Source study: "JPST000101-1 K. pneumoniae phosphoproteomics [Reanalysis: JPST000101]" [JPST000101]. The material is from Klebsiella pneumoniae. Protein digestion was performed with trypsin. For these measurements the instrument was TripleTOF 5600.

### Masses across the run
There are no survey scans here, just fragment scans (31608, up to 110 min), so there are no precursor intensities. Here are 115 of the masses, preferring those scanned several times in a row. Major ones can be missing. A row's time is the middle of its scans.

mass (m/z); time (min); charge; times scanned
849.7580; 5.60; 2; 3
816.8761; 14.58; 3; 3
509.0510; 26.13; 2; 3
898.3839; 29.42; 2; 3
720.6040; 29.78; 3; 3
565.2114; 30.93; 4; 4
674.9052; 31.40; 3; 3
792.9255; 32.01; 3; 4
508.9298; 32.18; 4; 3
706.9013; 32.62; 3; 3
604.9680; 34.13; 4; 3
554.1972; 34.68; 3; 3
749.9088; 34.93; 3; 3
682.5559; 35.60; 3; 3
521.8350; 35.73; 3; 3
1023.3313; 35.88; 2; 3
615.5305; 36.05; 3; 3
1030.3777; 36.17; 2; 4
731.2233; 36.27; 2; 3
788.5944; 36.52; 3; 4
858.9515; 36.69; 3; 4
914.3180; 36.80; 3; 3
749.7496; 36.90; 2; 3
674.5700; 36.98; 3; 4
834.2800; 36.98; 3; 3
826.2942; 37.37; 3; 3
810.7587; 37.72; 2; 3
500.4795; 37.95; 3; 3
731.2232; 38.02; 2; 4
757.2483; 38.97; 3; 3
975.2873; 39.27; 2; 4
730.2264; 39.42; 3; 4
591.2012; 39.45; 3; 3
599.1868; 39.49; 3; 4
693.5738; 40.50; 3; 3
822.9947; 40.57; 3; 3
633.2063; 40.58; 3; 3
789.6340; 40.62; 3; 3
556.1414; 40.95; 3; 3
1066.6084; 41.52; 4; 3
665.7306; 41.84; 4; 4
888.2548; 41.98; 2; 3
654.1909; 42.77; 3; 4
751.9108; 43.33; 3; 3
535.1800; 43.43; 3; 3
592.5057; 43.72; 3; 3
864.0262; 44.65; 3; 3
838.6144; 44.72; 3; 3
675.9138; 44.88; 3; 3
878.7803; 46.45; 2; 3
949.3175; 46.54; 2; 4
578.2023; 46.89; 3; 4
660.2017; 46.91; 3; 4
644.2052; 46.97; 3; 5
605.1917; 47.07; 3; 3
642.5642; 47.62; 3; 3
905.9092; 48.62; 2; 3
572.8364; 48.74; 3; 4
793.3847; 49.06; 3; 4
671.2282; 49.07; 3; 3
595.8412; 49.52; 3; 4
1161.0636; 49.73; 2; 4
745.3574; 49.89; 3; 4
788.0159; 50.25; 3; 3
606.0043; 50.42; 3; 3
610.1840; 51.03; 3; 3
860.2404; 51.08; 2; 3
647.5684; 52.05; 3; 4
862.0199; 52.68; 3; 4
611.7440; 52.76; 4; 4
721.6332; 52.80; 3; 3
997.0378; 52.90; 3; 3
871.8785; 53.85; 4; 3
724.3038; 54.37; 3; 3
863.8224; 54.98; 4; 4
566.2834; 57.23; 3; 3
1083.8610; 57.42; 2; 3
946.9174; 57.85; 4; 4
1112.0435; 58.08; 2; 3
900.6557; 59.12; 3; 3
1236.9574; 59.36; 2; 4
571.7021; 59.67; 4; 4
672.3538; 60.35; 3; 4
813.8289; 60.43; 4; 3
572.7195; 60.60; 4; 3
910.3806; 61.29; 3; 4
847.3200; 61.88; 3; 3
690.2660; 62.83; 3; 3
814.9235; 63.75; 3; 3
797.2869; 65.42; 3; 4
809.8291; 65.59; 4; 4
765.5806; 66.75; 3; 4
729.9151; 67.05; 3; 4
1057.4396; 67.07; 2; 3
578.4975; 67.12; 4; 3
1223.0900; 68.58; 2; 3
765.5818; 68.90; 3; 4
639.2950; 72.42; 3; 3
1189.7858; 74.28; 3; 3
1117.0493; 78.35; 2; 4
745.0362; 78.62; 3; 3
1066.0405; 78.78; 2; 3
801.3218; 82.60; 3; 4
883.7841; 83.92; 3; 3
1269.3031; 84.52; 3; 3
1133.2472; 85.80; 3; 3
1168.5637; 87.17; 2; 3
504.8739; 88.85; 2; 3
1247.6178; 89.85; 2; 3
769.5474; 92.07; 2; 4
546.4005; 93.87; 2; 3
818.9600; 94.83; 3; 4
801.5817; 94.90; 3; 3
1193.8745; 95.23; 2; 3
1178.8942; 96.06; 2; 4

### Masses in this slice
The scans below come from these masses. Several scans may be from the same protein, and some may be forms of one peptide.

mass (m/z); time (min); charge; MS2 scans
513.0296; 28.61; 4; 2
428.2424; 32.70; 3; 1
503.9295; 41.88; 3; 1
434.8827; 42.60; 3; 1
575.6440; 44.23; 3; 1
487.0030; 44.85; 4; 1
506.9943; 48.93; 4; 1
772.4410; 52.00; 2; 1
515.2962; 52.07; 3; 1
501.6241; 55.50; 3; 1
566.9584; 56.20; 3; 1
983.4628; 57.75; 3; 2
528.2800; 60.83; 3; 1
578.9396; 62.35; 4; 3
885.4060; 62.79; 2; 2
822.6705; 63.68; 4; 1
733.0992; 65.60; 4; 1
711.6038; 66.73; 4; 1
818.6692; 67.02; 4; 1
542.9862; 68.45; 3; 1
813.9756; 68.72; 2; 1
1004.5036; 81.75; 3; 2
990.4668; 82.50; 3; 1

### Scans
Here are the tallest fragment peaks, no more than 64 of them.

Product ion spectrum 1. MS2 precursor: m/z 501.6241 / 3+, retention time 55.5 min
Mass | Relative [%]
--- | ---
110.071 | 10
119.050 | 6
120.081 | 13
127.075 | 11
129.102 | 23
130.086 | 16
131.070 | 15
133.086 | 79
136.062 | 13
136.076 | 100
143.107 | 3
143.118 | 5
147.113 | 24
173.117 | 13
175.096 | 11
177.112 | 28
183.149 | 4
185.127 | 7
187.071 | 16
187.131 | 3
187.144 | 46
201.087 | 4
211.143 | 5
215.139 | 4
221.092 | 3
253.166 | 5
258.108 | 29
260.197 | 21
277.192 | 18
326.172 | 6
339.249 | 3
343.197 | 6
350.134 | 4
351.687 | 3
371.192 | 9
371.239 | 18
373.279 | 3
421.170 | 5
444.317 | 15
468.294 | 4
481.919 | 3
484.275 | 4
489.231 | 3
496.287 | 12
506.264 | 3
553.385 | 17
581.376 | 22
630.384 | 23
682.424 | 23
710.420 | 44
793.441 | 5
Fragment matches: 129.10 y1-H2O | 130.09 y1-NH3 | 136.08 Y immonium | 147.11 y1 | 183.15 internal PL-CO | 185.13 internal AL | 187.07 internal GE | 187.14 y3++ | 201.09 internal EA | 211.14 internal PL | 215.14 b2 | 221.09 internal YG | 258.11 internal GEA | 260.20 y2 | 350.13 internal EYG | 371.19 internal GEAL | 371.24 b3 | 373.28 y3 | 421.17 internal YGEA | 444.32 y4 | 468.29 b4 | 496.29 internal RPLE | 553.39 a5 | 581.38 b5 | 630.38 y6 | 682.42 a6 | 710.42 b6 | 793.44 y7
Likeliest peptide: TLRPLEYGEALLK (secure)
From: alcohol dehydrogenase (adhP, A0AB74QTG7)

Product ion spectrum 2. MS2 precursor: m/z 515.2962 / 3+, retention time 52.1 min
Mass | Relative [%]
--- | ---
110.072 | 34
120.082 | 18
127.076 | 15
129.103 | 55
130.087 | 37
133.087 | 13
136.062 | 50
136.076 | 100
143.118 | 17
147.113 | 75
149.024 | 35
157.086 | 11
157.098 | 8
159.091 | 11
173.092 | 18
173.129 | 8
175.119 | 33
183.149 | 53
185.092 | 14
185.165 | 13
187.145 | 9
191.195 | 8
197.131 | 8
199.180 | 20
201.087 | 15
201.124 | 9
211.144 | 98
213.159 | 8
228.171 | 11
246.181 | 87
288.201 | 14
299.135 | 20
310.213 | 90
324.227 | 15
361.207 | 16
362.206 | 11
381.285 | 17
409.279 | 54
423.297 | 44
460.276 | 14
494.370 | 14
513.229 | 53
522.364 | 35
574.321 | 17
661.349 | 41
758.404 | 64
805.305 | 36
Fragment matches: 129.10 y1-H2O | 130.09 y1-NH3 | 136.08 Y immonium | 147.11 y1 | 157.10 internal PS-CO | 183.15 a2 | 185.09 internal PS | 185.17 internal IV-CO | 211.14 b2 | 213.16 internal IV | 228.17 y2-H2O | 246.18 y2 | 299.14 internal PSN | 310.21 internal PIV | 324.23 b3 | 361.21 y3 | 362.21 internal VVY | 409.28 internal PIVV | 423.30 b4 | 460.28 y4 | 494.37 a5 | 513.23 internal PSNVD | 522.36 b5 | 574.32 y5 | 661.35 y6 | 758.40 y7
Likeliest peptide: LPIVVYTPSNVDVK (secure)
From: Ecotin (eco, A6TBS4)

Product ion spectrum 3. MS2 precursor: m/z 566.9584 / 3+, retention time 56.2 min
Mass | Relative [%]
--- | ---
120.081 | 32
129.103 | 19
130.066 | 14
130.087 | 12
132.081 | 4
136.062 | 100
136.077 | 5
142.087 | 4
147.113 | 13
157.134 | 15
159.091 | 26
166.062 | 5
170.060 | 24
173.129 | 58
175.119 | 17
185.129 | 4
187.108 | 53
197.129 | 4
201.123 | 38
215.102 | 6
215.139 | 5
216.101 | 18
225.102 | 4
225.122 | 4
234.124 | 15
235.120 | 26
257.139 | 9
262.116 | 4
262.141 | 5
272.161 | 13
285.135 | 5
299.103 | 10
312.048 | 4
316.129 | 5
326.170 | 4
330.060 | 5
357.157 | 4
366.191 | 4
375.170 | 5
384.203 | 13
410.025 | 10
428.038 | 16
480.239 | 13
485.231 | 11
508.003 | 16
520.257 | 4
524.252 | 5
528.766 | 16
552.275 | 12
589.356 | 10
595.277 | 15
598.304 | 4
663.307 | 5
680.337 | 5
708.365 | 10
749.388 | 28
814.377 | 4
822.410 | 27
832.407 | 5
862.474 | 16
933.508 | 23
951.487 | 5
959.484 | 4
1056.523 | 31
Fragment matches: 136.08 Y immonium | 159.09 W immonium | 175.12 y1 | 316.13 b2 | 480.24 y8++ | 520.26 y9-NH3++ | 524.25 y4 | 528.77 y9++ | 595.28 y5 | 708.37 y6 | 822.41 y7 | 1056.52 y9
Likeliest peptide: WELTIPHNLAYGER (secure)
From: Peptidyl-prolyl cis-trans isomerase (FZ929_13980, A0A5C2LKZ0)

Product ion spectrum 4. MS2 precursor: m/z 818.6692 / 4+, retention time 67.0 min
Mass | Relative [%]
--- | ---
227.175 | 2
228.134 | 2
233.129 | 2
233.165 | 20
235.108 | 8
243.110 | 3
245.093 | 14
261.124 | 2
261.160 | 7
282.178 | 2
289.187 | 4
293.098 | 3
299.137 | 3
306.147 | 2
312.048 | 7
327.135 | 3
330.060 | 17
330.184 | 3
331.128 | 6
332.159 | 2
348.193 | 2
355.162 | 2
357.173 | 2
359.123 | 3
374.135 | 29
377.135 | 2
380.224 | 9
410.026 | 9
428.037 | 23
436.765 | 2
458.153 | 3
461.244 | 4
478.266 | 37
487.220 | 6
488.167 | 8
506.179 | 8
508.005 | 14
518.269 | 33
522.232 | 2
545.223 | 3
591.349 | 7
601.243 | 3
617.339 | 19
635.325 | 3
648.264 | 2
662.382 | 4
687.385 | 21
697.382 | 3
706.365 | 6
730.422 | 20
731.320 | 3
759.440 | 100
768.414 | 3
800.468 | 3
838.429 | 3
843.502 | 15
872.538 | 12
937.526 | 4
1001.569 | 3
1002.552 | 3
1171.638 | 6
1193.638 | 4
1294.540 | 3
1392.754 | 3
Fragment matches: 233.17 a2 | 261.16 b2 | 289.19 y3 | 330.18 b3-H2O | 348.19 b3 | 687.39 y7 | 800.47 y8 | 937.53 y9 | 1193.64 y13
Likeliest peptide: LFSFAESAESHGYQVIIAGAGGAAHLPGMIAAK (probable)
From: N5-carboxyaminoimidazole ribonucleotide mutase (purE, A0A377XI93)

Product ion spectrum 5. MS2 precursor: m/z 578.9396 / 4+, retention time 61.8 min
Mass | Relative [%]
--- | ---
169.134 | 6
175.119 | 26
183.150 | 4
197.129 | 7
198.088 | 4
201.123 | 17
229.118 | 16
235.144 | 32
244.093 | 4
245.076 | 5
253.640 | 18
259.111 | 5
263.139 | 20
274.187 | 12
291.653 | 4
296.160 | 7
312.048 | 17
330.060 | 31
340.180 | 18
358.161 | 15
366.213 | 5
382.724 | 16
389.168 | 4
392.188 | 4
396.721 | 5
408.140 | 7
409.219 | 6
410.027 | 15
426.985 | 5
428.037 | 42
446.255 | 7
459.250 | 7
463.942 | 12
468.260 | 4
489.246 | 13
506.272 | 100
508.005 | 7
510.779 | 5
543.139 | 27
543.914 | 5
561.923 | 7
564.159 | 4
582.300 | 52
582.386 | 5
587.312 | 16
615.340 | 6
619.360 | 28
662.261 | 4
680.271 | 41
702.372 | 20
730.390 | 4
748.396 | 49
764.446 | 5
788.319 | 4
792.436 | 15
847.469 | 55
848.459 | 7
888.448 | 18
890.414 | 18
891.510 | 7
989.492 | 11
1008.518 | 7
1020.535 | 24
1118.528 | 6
Fragment matches: no ion series assigned
Likeliest peptide: no reliable match

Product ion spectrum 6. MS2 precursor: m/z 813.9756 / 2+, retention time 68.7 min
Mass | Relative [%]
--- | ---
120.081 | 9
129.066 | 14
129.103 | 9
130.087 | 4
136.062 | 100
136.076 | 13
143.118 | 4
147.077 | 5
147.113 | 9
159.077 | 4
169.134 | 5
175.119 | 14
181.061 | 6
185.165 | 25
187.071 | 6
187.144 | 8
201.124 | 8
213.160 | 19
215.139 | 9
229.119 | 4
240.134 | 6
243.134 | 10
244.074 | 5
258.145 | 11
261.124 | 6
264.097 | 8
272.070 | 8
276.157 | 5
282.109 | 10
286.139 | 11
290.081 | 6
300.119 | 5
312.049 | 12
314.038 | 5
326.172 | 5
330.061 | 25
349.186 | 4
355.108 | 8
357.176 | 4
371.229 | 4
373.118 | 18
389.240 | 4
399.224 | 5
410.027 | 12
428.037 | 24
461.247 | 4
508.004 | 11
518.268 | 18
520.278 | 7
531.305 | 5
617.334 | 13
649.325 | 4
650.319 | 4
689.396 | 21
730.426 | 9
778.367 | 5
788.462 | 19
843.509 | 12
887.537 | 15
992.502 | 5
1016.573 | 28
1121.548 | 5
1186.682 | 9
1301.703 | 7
Fragment matches: 175.12 y1 | 185.17 a2 | 213.16 b2 | 240.13 internal GSL-H2O | 258.15 internal GSL | 286.14 internal LDG | 371.23 internal LVGT | 399.22 internal LDGI | 689.40 y7 | 788.46 y8 | 887.54 y9 | 1016.57 y10 | 1186.68 y12 | 1301.70 y13
Likeliest peptide: LVLDGIEVVGSLVGTR (secure)
From: alcohol dehydrogenase (adhP, A0AB74QTG7)
Probable second peptide in the scan: EC[+57.0215]TLETLEEMLEK (2+, m/z 812.88): 147.11 y1 | 276.16 y2 | 290.08 b2 | 389.24 y3 | 520.28 y4 | 649.33 y5 | 778.37 y6 | 992.50 y8

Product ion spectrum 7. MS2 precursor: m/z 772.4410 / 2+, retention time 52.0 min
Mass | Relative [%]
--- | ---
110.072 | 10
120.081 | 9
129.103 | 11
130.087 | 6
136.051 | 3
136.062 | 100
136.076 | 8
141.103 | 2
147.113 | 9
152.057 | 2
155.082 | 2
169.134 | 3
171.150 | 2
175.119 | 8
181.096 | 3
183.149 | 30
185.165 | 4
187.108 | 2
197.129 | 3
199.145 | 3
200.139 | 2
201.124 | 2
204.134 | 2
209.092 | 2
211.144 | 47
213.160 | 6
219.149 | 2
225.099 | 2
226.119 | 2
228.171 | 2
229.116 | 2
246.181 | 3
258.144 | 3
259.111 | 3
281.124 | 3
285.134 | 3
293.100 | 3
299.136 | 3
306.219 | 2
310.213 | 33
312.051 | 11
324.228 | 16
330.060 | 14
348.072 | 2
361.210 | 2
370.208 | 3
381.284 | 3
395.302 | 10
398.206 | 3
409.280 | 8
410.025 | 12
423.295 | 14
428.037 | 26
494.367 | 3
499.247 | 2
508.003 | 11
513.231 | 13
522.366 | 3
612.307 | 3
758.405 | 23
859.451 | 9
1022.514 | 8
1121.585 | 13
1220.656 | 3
Same neutral mass as scan 2, in a different charge state and at about the same time. The peaks in common include scan 2's b2, b3, b4, b5, y1, y2, y3 and y7.
Fragment matches: 129.10 y1-H2O | 130.09 y1-NH3 | 136.08 Y immonium | 147.11 y1 | 183.15 a2 | 211.14 b2 | 228.17 y2-H2O | 246.18 y2 | 281.12 internal PSN-H2O | 299.14 internal PSN | 306.22 b3-H2O | 310.21 internal PIV | 324.23 b3 | 361.21 y3 | 395.30 a4 | 398.21 internal PSNV | 409.28 internal PIVV | 423.30 b4 | 494.37 a5 | 513.23 internal PSNVD | 522.37 b5 | 758.41 y7 | 859.45 y8 | 1022.51 y9 | 1121.59 y10 | 1220.66 y11
Likeliest peptide: LPIVVYTPSNVDVK (secure)
From: Ecotin (eco, A6TBS4)

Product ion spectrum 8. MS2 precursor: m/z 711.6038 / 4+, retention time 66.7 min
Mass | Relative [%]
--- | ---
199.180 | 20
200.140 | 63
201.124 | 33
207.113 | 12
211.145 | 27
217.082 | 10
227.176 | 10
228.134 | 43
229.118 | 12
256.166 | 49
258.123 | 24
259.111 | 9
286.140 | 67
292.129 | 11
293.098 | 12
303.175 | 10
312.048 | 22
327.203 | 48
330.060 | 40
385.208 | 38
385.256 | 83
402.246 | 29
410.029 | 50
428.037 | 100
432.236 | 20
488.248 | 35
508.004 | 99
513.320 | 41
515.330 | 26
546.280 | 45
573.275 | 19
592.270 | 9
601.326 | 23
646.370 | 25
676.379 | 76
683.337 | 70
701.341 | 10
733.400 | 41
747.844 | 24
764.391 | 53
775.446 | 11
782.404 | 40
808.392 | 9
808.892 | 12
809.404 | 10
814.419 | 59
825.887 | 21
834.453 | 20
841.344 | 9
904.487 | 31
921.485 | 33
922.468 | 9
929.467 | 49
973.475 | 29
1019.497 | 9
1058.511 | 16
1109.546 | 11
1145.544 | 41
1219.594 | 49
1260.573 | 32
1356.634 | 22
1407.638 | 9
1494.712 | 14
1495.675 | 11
Fragment matches: 256.17 b3 | 327.20 b4 | 385.26 y3 | 488.25 internal VYQP | 513.32 y4 | 676.38 y5 | 775.45 y6 | 808.39 y14++ | 808.89 y14++ 13C | 904.49 y7 | 1219.59 y10
Likeliest peptide: AALAWAESVTDIATSHAEDEVYQPLR (probable)
From: Carboxymuconolactone decarboxylase family protein (EAO28_21470, A0A3P2EI13)
Probable second peptide in the scan: GVEVVGVSFDSEFVHNAWR (3+, m/z 712.02): 286.14 b3 | 385.21 b4 | 432.24 y3 | 546.28 y4 | 683.34 y5 | 782.40 y6 | 1058.51 y8 | 1145.54 y9 | 1260.57 y10 | 1407.64 y11

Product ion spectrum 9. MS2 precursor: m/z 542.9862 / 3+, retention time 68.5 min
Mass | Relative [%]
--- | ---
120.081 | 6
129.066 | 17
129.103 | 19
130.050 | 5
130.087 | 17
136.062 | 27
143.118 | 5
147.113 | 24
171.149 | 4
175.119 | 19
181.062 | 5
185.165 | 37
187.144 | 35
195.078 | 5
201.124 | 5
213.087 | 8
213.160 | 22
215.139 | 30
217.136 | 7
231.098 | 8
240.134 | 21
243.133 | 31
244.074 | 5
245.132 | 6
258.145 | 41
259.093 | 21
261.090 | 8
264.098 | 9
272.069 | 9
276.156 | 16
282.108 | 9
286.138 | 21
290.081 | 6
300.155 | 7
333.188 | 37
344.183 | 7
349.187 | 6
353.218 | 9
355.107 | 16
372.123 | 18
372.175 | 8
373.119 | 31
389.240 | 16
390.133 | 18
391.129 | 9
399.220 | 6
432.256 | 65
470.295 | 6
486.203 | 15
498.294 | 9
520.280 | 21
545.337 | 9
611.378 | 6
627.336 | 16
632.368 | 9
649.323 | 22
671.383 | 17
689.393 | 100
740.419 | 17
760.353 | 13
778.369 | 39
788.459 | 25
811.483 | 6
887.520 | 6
Same neutral mass as scan 6, at another charge and at about the same time. Shared peaks include that scan's b2, y1, y7, y8 and y9.
Fragment matches: 175.12 y1 | 185.17 a2 | 213.16 b2 | 240.13 internal GSL-H2O | 258.15 internal GSL | 286.14 internal LDG | 300.16 internal GIE | 333.19 y3 | 399.22 internal LDGI | 432.26 y4 | 470.30 a5 | 498.29 b5 | 545.34 y5 | 611.38 b6 | 632.37 y6 | 671.38 y7-H2O | 689.39 y7 | 740.42 b7 | 788.46 y8 | 887.52 y9
Likeliest peptide: LVLDGIEVVGSLVGTR (secure)
From: alcohol dehydrogenase (adhP, A0AB74QTG7)
Probable second peptide in the scan: EC[+57.0215]TLETLEEMLEK (3+, m/z 542.25): 147.11 y1 | 276.16 y2 | 290.08 b2 | 389.24 y3 | 391.13 b3 | 520.28 y4 | 649.32 y5 | 778.37 y6

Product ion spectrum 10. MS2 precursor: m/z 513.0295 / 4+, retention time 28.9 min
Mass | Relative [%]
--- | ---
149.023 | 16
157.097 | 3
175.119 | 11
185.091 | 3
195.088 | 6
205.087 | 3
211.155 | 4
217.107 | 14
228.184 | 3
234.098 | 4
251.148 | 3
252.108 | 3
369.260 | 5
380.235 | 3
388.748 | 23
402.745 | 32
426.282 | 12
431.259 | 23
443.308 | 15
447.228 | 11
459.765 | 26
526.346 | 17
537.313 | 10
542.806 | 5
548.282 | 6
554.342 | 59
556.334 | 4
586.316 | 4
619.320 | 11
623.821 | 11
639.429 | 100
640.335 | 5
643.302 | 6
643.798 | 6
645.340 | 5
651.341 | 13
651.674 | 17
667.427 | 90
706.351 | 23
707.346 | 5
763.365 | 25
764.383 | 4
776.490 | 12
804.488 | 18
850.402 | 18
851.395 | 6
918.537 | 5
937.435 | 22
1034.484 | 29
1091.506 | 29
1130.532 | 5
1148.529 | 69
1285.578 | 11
Fragment matches: 175.12 y1 | 402.75 b8++ | 426.28 internal RIGV | 459.77 b9++ | 526.35 a6 | 537.31 b6-NH3 | 554.34 b6 | 639.43 a7 | 667.43 b7 | 706.35 b14++ | 776.49 a8 | 804.49 b8 | 918.54 b9
Likeliest peptide: GRIGVAIHNLAT[+79.9663]GARIGHR (probable)
From: Beta-lactamase (blaBKC-1, A0A0F6QEY8)

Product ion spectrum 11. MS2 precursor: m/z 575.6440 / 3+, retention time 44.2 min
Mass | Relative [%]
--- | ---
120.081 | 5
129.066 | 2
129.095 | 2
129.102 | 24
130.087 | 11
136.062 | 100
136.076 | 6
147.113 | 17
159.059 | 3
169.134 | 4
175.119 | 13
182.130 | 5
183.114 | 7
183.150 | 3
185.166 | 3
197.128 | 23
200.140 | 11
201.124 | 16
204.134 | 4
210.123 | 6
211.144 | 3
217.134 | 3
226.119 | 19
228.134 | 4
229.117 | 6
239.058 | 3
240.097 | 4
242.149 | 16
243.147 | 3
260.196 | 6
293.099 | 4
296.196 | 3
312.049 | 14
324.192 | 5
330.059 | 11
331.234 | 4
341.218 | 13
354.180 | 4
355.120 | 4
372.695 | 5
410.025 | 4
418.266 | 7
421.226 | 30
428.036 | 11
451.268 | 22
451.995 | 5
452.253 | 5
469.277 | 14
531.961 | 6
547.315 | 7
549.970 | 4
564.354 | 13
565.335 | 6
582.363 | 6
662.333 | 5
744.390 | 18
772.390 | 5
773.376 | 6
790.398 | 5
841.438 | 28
Fragment matches: 129.10 y1-H2O | 130.09 y1-NH3 | 147.11 y1 | 200.14 a2 | 201.12 y4-NH3++ | 210.12 b2-H2O | 228.13 b2 | 260.20 y2 | 324.19 b3-NH3 | 331.23 y3 | 341.22 b3 | 354.18 internal PQQ | 418.27 y4 | 451.27 b4-H2O | 452.25 b4-NH3 | 469.28 b4 | 547.32 y5 | 564.35 b5-H2O | 565.34 b5-NH3 | 582.36 b5 | 662.33 y6 | 772.39 y7-H2O | 773.38 y7-NH3 | 790.40 y7
Likeliest peptide: QVIQLPQQQDESALK (secure)
From: Ecotin (eco, A6TBS4)

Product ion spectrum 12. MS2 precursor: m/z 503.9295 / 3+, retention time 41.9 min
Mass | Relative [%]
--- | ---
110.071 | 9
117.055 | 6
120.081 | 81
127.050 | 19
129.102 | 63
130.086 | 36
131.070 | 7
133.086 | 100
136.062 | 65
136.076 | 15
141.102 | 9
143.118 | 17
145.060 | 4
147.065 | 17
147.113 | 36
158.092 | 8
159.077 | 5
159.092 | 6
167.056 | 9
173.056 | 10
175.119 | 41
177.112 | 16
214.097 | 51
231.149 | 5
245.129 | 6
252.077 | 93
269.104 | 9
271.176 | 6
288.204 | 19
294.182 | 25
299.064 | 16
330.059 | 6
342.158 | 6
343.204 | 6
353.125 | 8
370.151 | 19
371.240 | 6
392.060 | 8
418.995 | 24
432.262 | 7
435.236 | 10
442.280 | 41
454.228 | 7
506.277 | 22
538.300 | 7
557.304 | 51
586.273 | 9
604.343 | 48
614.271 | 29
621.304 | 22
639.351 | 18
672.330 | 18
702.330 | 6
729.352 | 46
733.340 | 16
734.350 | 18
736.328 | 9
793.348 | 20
Fragment matches: 120.08 F immonium | 158.09 y1-NH3 | 175.12 y1 | 245.13 y4-NH3++ | 271.18 y2-NH3 | 288.20 y2 | 371.24 y3-CH4SO | 435.24 y3 | 442.28 y4-CH4SO | 506.28 y4 | 557.30 y5-CH4SO | 604.34 b6 | 621.30 y5 | 672.33 y6-CH4SO | 729.35 y7-CH4SO | 736.33 y6 | 793.35 y7
Likeliest peptide: KFVTAGLGDDAM[+15.9949]LR (secure)
From: Ecotin (eco, A6TBS4)

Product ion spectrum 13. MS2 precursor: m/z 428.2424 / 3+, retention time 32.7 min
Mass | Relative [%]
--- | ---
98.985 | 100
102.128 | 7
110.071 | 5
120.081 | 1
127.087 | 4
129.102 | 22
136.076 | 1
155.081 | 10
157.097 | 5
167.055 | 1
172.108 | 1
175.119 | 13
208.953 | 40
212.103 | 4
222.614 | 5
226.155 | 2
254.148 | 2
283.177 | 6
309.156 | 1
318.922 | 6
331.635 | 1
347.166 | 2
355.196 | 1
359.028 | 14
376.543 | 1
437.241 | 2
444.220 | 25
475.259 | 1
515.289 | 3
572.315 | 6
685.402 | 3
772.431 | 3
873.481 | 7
Fragment matches: 129.10 a2 | 157.10 b2 | 175.12 y1 | 212.10 internal GPG | 222.61 y4++ | 226.16 a3 | 254.15 b3 | 283.18 internal KPG | 347.17 y3 | 355.20 internal PGVT | 437.24 y8++ | 444.22 y4 | 515.29 y10++ | 572.32 y5 | 685.40 y6 | 772.43 y7 | 873.48 y8
Likeliest peptide: VGPGVTSLKPGDR (secure)
From: alcohol dehydrogenase (adhP, A0AB74QTG7)

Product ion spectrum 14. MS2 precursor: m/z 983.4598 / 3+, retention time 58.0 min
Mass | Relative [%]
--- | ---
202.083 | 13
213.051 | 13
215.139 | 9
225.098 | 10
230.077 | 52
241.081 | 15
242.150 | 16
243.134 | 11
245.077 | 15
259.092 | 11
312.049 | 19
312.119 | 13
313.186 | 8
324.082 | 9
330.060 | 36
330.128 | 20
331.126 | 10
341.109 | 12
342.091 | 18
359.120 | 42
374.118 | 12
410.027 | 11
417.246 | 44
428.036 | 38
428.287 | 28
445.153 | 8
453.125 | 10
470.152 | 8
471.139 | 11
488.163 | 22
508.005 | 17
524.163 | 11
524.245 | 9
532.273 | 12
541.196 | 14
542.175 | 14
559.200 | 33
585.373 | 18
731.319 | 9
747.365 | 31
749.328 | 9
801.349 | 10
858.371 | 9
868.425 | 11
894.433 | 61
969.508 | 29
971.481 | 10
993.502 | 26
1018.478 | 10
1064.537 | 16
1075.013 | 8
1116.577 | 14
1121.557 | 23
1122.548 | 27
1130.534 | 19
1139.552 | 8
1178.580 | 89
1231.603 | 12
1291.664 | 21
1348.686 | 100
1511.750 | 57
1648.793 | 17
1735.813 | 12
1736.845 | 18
Fragment matches: 202.08 a2 | 213.05 b2-NH3 | 215.14 internal IE-CO | 225.10 internal SH | 230.08 b2 | 241.08 internal EE-H2O | 242.15 internal IQ | 243.13 internal IE | 245.08 internal DE | 259.09 internal EE | 312.12 internal EEA-H2O | 313.19 internal AIQ | 330.13 internal EEA | 331.13 a3 | 341.11 b3-H2O | 342.09 b3-NH3 | 359.12 b3 | 374.12 internal DEE | 417.25 y3 | 445.15 internal DEEA | 470.15 b4-H2O | 471.14 b4-NH3 | 488.16 b4 | 532.27 y4 | 542.18 b5-NH3 | 559.20 b5 | 747.37 y6 | 868.43 y16++ | 894.43 y7 | 993.50 y8 | 1018.48 y19++ | 1064.54 y9 | 1075.01 y20++ | 1121.56 y10 | 1130.53 y21-NH3++ | 1178.58 y11 | 1291.66 y12 | 1348.69 y13 | 1511.75 y14
Likeliest peptide: NDEEAIQLANDSHYGLGGAVFSQDIER (secure)
From: NAD-dependent succinate-semialdehyde dehydrogenase (Q6294_23510, A0AAW8AH77)

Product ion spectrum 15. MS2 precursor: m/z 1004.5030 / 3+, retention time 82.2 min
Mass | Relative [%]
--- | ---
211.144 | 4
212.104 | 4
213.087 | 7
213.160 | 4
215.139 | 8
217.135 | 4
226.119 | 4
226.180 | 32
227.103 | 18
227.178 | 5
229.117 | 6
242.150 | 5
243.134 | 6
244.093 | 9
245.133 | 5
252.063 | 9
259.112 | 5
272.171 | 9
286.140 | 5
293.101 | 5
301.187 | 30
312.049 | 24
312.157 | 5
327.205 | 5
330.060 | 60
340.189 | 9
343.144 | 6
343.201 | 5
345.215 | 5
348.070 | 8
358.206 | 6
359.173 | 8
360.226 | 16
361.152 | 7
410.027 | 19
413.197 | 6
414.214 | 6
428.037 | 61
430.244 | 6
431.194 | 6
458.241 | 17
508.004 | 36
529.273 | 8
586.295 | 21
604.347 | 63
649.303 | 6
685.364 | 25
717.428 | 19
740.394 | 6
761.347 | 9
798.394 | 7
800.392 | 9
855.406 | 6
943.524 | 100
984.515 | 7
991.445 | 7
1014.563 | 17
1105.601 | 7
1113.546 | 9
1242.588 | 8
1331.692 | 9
Fragment matches: 340.19 internal PEL | 343.14 b4-H2O | 343.20 y4-NH3 | 359.17 internal PFGG | 360.23 y4 | 361.15 b4 | 414.21 internal INW | 458.24 internal PFGGV | 604.35 y6 | 717.43 y7 | 761.35 b8 | 943.52 y9 | 991.45 b10 | 1014.56 y10 | 1331.69 y13
Likeliest peptide: MASAIETGMVYINWLTDTAPELPFGGVK (probable)
From: NAD-dependent succinate-semialdehyde dehydrogenase (Q6294_23510, A0AAW8AH77)

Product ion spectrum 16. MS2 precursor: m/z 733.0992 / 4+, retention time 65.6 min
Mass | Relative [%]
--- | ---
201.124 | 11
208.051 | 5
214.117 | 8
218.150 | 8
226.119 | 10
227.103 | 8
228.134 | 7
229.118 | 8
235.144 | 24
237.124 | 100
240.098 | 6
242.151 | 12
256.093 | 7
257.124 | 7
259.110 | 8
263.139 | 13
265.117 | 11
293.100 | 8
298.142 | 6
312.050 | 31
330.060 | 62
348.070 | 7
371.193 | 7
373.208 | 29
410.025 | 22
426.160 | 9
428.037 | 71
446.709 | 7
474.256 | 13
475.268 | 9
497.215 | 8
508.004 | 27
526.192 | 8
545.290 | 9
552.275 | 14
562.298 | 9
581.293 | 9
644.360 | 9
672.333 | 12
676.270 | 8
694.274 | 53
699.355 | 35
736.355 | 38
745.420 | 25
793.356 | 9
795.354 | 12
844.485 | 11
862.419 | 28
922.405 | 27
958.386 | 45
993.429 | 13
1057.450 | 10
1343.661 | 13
Fragment matches: 201.12 y2-NH3 | 218.15 y2 | 237.12 a2 | 265.12 b2 | 371.19 internal VEAA | 475.27 y4 | 562.30 y5 | 581.29 y10++ | 699.36 y6 | 736.36 y13-NH3++ | 862.42 y7 | 958.39 b9 | 1057.45 b10
Likeliest peptide: TYPAHSDADVEAALQQADALYHSAWAK (probable)
From: NAD-dependent succinate-semialdehyde dehydrogenase (Q6294_23510, A0AAW8AH77)

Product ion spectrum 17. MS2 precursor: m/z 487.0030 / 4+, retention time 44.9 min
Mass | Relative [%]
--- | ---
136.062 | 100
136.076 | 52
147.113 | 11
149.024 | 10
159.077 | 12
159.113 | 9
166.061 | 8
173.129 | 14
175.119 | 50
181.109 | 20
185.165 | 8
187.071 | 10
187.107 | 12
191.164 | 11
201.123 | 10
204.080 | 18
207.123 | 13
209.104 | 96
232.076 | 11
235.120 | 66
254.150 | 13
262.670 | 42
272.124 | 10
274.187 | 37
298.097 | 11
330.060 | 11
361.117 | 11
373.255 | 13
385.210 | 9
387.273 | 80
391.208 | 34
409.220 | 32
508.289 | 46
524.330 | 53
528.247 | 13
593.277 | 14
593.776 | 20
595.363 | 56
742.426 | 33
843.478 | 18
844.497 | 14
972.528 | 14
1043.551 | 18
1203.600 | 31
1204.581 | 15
Fragment matches: 159.08 internal AS | 173.13 internal SI-CO | 175.12 y1 | 181.11 a2 | 201.12 internal SI | 204.08 internal C[+57.0215]A-CO | 207.12 internal PH-CO | 209.10 b2 | 232.08 internal C[+57.0215]A | 235.12 internal PH | 262.67 y4++ | 274.19 y2 | 298.10 internal HC[+57.0215] | 361.12 internal C[+57.0215]AE | 387.27 y3 | 391.21 b4-H2O | 409.22 b4 | 508.29 b5 | 524.33 y4 | 593.28 b11-H2O++ | 593.78 b11-H2O++ 13C | 595.36 y5 | 742.43 y6 | 843.48 y7 | 972.53 y8 | 1043.55 y9 | 1203.60 y10
Likeliest peptide: HASIVPHC[+57.0215]AETFAHLVR (secure)
From: NAD-dependent succinate-semialdehyde dehydrogenase (Q6294_23510, A0AAW8AH77)

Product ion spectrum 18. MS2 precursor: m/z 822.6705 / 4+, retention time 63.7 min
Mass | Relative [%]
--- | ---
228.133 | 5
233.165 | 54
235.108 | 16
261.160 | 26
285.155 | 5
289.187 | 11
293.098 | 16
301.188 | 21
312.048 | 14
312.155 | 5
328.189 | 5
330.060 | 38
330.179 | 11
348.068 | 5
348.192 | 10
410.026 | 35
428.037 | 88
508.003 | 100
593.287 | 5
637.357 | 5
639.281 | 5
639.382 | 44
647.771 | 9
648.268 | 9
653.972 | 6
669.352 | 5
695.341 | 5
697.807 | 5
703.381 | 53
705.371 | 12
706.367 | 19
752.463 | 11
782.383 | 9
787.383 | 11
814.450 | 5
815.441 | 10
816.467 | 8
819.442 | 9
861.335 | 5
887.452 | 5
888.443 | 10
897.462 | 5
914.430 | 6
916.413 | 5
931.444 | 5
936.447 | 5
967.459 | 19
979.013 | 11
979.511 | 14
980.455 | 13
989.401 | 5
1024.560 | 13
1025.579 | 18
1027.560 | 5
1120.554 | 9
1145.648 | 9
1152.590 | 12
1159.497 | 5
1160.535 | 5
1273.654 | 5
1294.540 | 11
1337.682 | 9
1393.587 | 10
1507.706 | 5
Compared with scan 4, this peptide measures about 16.01 Da heavier. Recurring here: scan 4's b2, b3 and y3. Shifted by that mass: scan 4's y7 to 703.38, y8 to 816.47.
Fragment matches: 233.17 a2 | 261.16 b2 | 289.19 y3 | 330.18 b3-H2O | 348.19 b3 | 637.36 y15-CH4SO++ | 639.38 y7-CH4SO | 669.35 y15++ | 695.34 b6 | 703.38 y7 | 752.46 y8-CH4SO | 816.47 y8 | 1024.56 y10 | 1145.65 y13-CH4SO
Likeliest peptide: LFSFAESAESHGYQVIIAGAGGAAHLPGM[+15.9949]IAAK (probable)
From: N5-carboxyaminoimidazole ribonucleotide mutase (purE, A0A377XI93)

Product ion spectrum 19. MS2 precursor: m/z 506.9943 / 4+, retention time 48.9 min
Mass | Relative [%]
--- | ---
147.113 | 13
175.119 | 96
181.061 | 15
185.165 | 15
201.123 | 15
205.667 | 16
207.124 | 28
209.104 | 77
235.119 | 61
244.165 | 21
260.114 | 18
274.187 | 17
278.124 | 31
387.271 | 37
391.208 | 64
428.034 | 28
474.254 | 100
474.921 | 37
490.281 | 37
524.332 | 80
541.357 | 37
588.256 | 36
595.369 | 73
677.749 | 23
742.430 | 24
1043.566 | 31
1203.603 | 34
Relative to scan 17, the neutral mass is about 79.97 Da heavier. Shared peaks include scan 17's y1, y2, y3, y4, y5, y6, y9 and y10. Moved by the same mass: scan 17's b5 to 588.26.
Fragment matches: 175.12 y1 | 207.12 internal PH-CO | 209.10 b2 | 235.12 internal PH | 274.19 y2 | 278.12 b3-H3PO4 | 387.27 y3 | 391.21 b4-H3PO4 | 490.28 b5-H3PO4 | 524.33 y4 | 588.26 b5 | 595.37 y5 | 742.43 y6 | 1043.57 y9 | 1203.60 y10
Likeliest peptide: HAS[+79.9663]IVPHC[+57.0215]AETFAHLVR (secure)
From: NAD-dependent succinate-semialdehyde dehydrogenase (Q6294_23510, A0AAW8AH77)

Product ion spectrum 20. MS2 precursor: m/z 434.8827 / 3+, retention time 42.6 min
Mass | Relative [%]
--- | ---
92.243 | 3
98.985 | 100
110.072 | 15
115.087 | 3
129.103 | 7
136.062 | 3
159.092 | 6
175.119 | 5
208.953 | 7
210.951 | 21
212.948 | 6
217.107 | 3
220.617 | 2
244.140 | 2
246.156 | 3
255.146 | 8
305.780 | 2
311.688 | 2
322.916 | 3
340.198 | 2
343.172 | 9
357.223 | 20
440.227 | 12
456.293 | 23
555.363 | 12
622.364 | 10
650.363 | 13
Fragment matches: 175.12 y1 | 246.16 y2 | 357.22 y6++ | 456.29 y4
Likeliest peptide: KT[+79.9663]LS[+79.9663]RTLPAR (outside chance); or KT[+79.9663]LSRT[+79.9663]LPAR (outside chance)
Localization is not certain.
From: NAD-dependent glyceraldehyde-3-phosphate dehydrogenase (gap_2, A0A2X3CB16), if the peptide is right

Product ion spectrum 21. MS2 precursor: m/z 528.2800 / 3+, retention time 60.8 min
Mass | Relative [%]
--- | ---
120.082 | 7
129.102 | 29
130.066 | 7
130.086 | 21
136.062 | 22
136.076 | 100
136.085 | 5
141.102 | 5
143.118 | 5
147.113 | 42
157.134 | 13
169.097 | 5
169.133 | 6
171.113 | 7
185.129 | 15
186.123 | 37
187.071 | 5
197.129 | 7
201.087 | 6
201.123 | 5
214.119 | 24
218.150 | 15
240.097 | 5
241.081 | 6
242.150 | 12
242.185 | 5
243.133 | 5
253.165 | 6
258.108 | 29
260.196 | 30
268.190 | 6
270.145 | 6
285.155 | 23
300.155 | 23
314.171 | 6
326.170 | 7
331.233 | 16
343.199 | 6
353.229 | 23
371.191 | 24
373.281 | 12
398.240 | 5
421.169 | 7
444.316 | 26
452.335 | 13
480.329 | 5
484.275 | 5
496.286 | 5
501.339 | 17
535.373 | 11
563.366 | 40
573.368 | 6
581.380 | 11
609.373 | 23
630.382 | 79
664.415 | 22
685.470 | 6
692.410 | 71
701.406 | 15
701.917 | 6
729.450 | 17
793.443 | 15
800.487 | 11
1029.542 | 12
Compared with scan 1, the neutral mass is about 79.97 Da heavier. The peaks in common include scan 1's y1, y2, y3, y4, y6 and y7.
Fragment matches: 129.10 y1-H2O | 130.09 y1-NH3 | 136.08 Y immonium | 147.11 y1 | 157.13 internal AL-CO | 185.13 internal AL | 187.07 internal GE | 197.13 b2-H3PO4 | 201.09 internal EA | 240.10 internal GEA-H2O | 242.19 y2-H2O | 243.13 internal LE | 258.11 internal GEA | 260.20 y2 | 314.17 internal EAL | 353.23 b3-H3PO4 | 371.19 internal GEAL | 373.28 y3 | 421.17 internal YGEA | 444.32 y4 | 480.33 internal LRPL | 496.29 internal RPLE | 563.37 b5-H3PO4 | 573.37 y5 | 630.38 y6 | 692.41 b6-H3PO4 | 701.41 y12++ | 793.44 y7
Likeliest peptide: T[+79.9663]LRPLEYGEALLK (secure)
From: alcohol dehydrogenase (adhP, A0AB74QTG7)
Probable second peptide in the scan: NVALEEQAVEAVLAK (3+, m/z 528.63): 214.12 b2 | 218.15 y2 | 285.16 b3 | 331.23 y3 | 398.24 b4 | 501.34 y5 | 729.45 y7 | 800.49 y8

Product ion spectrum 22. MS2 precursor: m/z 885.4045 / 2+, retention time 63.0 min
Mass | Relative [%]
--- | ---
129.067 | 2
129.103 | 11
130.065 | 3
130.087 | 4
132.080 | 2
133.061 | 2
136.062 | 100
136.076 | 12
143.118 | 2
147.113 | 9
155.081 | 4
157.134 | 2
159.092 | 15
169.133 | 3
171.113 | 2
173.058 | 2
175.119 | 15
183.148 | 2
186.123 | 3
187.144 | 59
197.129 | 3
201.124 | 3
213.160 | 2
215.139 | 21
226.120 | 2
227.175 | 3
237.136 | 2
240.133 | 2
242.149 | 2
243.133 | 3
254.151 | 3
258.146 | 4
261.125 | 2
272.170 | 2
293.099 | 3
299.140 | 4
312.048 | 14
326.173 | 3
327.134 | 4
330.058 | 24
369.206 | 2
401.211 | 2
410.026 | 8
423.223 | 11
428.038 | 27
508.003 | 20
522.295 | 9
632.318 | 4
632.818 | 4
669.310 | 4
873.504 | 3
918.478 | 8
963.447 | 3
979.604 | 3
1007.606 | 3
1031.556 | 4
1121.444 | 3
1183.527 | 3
Fragment matches: 129.10 y1-H2O | 130.09 y1-NH3 | 136.08 Y immonium | 147.11 y1 | 159.09 W immonium | 187.14 a2 | 197.13 b2-H2O | 215.14 b2 | 258.15 y2-H2O | 326.17 b3-H2O | 423.22 y3 | 522.30 y4 | 963.45 y7 | 1183.53 y9
Likeliest peptide: TLEGWGYDYYVFEK (probable)
From: Ecotin (eco, A6TBS4)

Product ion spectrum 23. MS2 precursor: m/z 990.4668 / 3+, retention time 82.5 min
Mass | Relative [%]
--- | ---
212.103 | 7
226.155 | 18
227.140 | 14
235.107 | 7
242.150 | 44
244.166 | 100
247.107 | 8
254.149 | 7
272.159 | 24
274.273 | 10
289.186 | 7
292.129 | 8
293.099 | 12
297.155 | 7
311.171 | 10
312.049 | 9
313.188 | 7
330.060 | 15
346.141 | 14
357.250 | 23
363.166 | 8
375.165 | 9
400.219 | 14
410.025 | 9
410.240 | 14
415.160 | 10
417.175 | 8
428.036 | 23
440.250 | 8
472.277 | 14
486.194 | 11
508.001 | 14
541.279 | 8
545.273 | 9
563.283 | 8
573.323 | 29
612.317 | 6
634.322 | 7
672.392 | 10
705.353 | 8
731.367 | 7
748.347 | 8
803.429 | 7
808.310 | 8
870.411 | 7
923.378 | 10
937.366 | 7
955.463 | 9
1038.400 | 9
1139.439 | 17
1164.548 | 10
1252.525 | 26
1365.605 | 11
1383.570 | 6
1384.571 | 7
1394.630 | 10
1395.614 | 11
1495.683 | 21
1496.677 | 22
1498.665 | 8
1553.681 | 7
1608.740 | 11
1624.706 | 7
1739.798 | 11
Fragment matches: no ion series assigned
Likeliest peptide: not identified

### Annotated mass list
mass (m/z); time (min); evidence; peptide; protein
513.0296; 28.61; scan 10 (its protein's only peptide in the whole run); GRIGVAIHNLAT[+79.9663]GARIGHR; blaBKC-1 (rests on one peptide)
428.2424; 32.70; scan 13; VGPGVTSLKPGDR; adhP
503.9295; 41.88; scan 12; KFVTAGLGDDAM[+15.9949]LR; eco
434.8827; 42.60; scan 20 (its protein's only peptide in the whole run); KT[+79.9663]LS[+79.9663]RTLPAR (only a guess); NAD-dependent glyceraldehyde-3-phosphate dehydrogenase (A0A2X3CB16), if the peptide is right (rests on one peptide)
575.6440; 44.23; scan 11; QVIQLPQQQDESALK; eco
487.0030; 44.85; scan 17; HASIVPHC[+57.0215]AETFAHLVR; NAD-dependent succinate-semialdehyde dehydrogenase (A0AAW8AH77)
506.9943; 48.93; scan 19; HAS[+79.9663]IVPHC[+57.0215]AETFAHLVR; NAD-dependent succinate-semialdehyde dehydrogenase (A0AAW8AH77)
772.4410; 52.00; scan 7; LPIVVYTPSNVDVK; eco
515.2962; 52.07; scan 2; LPIVVYTPSNVDVK; eco
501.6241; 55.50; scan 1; TLRPLEYGEALLK; adhP
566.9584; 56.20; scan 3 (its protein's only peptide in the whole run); WELTIPHNLAYGER; Peptidyl-prolyl cis-trans isomerase (A0A5C2LKZ0) (rests on one peptide)
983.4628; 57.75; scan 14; NDEEAIQLANDSHYGLGGAVFSQDIER; NAD-dependent succinate-semialdehyde dehydrogenase (A0AAW8AH77)
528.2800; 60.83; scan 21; T[+79.9663]LRPLEYGEALLK; adhP
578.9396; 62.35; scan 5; unknown; -
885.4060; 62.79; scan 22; TLEGWGYDYYVFEK; eco
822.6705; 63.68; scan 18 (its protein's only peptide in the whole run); LFSFAESAESHGYQVIIAGAGGAAHLPGM[+15.9949]IAAK; purE (rests on one peptide)
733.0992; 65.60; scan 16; TYPAHSDADVEAALQQADALYHSAWAK; NAD-dependent succinate-semialdehyde dehydrogenase (A0AAW8AH77)
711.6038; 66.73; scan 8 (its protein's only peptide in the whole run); AALAWAESVTDIATSHAEDEVYQPLR; Carboxymuconolactone decarboxylase family protein (A0A3P2EI13) (rests on one peptide)
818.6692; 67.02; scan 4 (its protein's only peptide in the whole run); LFSFAESAESHGYQVIIAGAGGAAHLPGMIAAK; purE (rests on one peptide)
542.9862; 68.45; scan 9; LVLDGIEVVGSLVGTR; adhP
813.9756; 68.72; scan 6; LVLDGIEVVGSLVGTR; adhP
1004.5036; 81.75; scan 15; MASAIETGMVYINWLTDTAPELPFGGVK; NAD-dependent succinate-semialdehyde dehydrogenase (A0AAW8AH77)
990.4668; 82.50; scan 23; unknown; -

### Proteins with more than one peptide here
- Scans 1, 6, 9, 13 and 21: 3 peptides of alcohol dehydrogenase (adhP, A0AB74QTG7). These scans cover residues 18-30, 67-79 and 272-287 of its 336 residues.
- Scans 2, 7, 11, 12 and 22: 4 peptides of Ecotin (eco, A6TBS4). These scans cover residues 28-42, 68-81, 100-113 and 118-131 of its 147 residues.
- Scans 14, 15, 16, 17 and 19: 4 peptides of NAD-dependent succinate-semialdehyde dehydrogenase (Q6294_23510, A0AAW8AH77). These scans cover residues 16-42, 156-172, 373-399 and 403-430 of its 456 residues.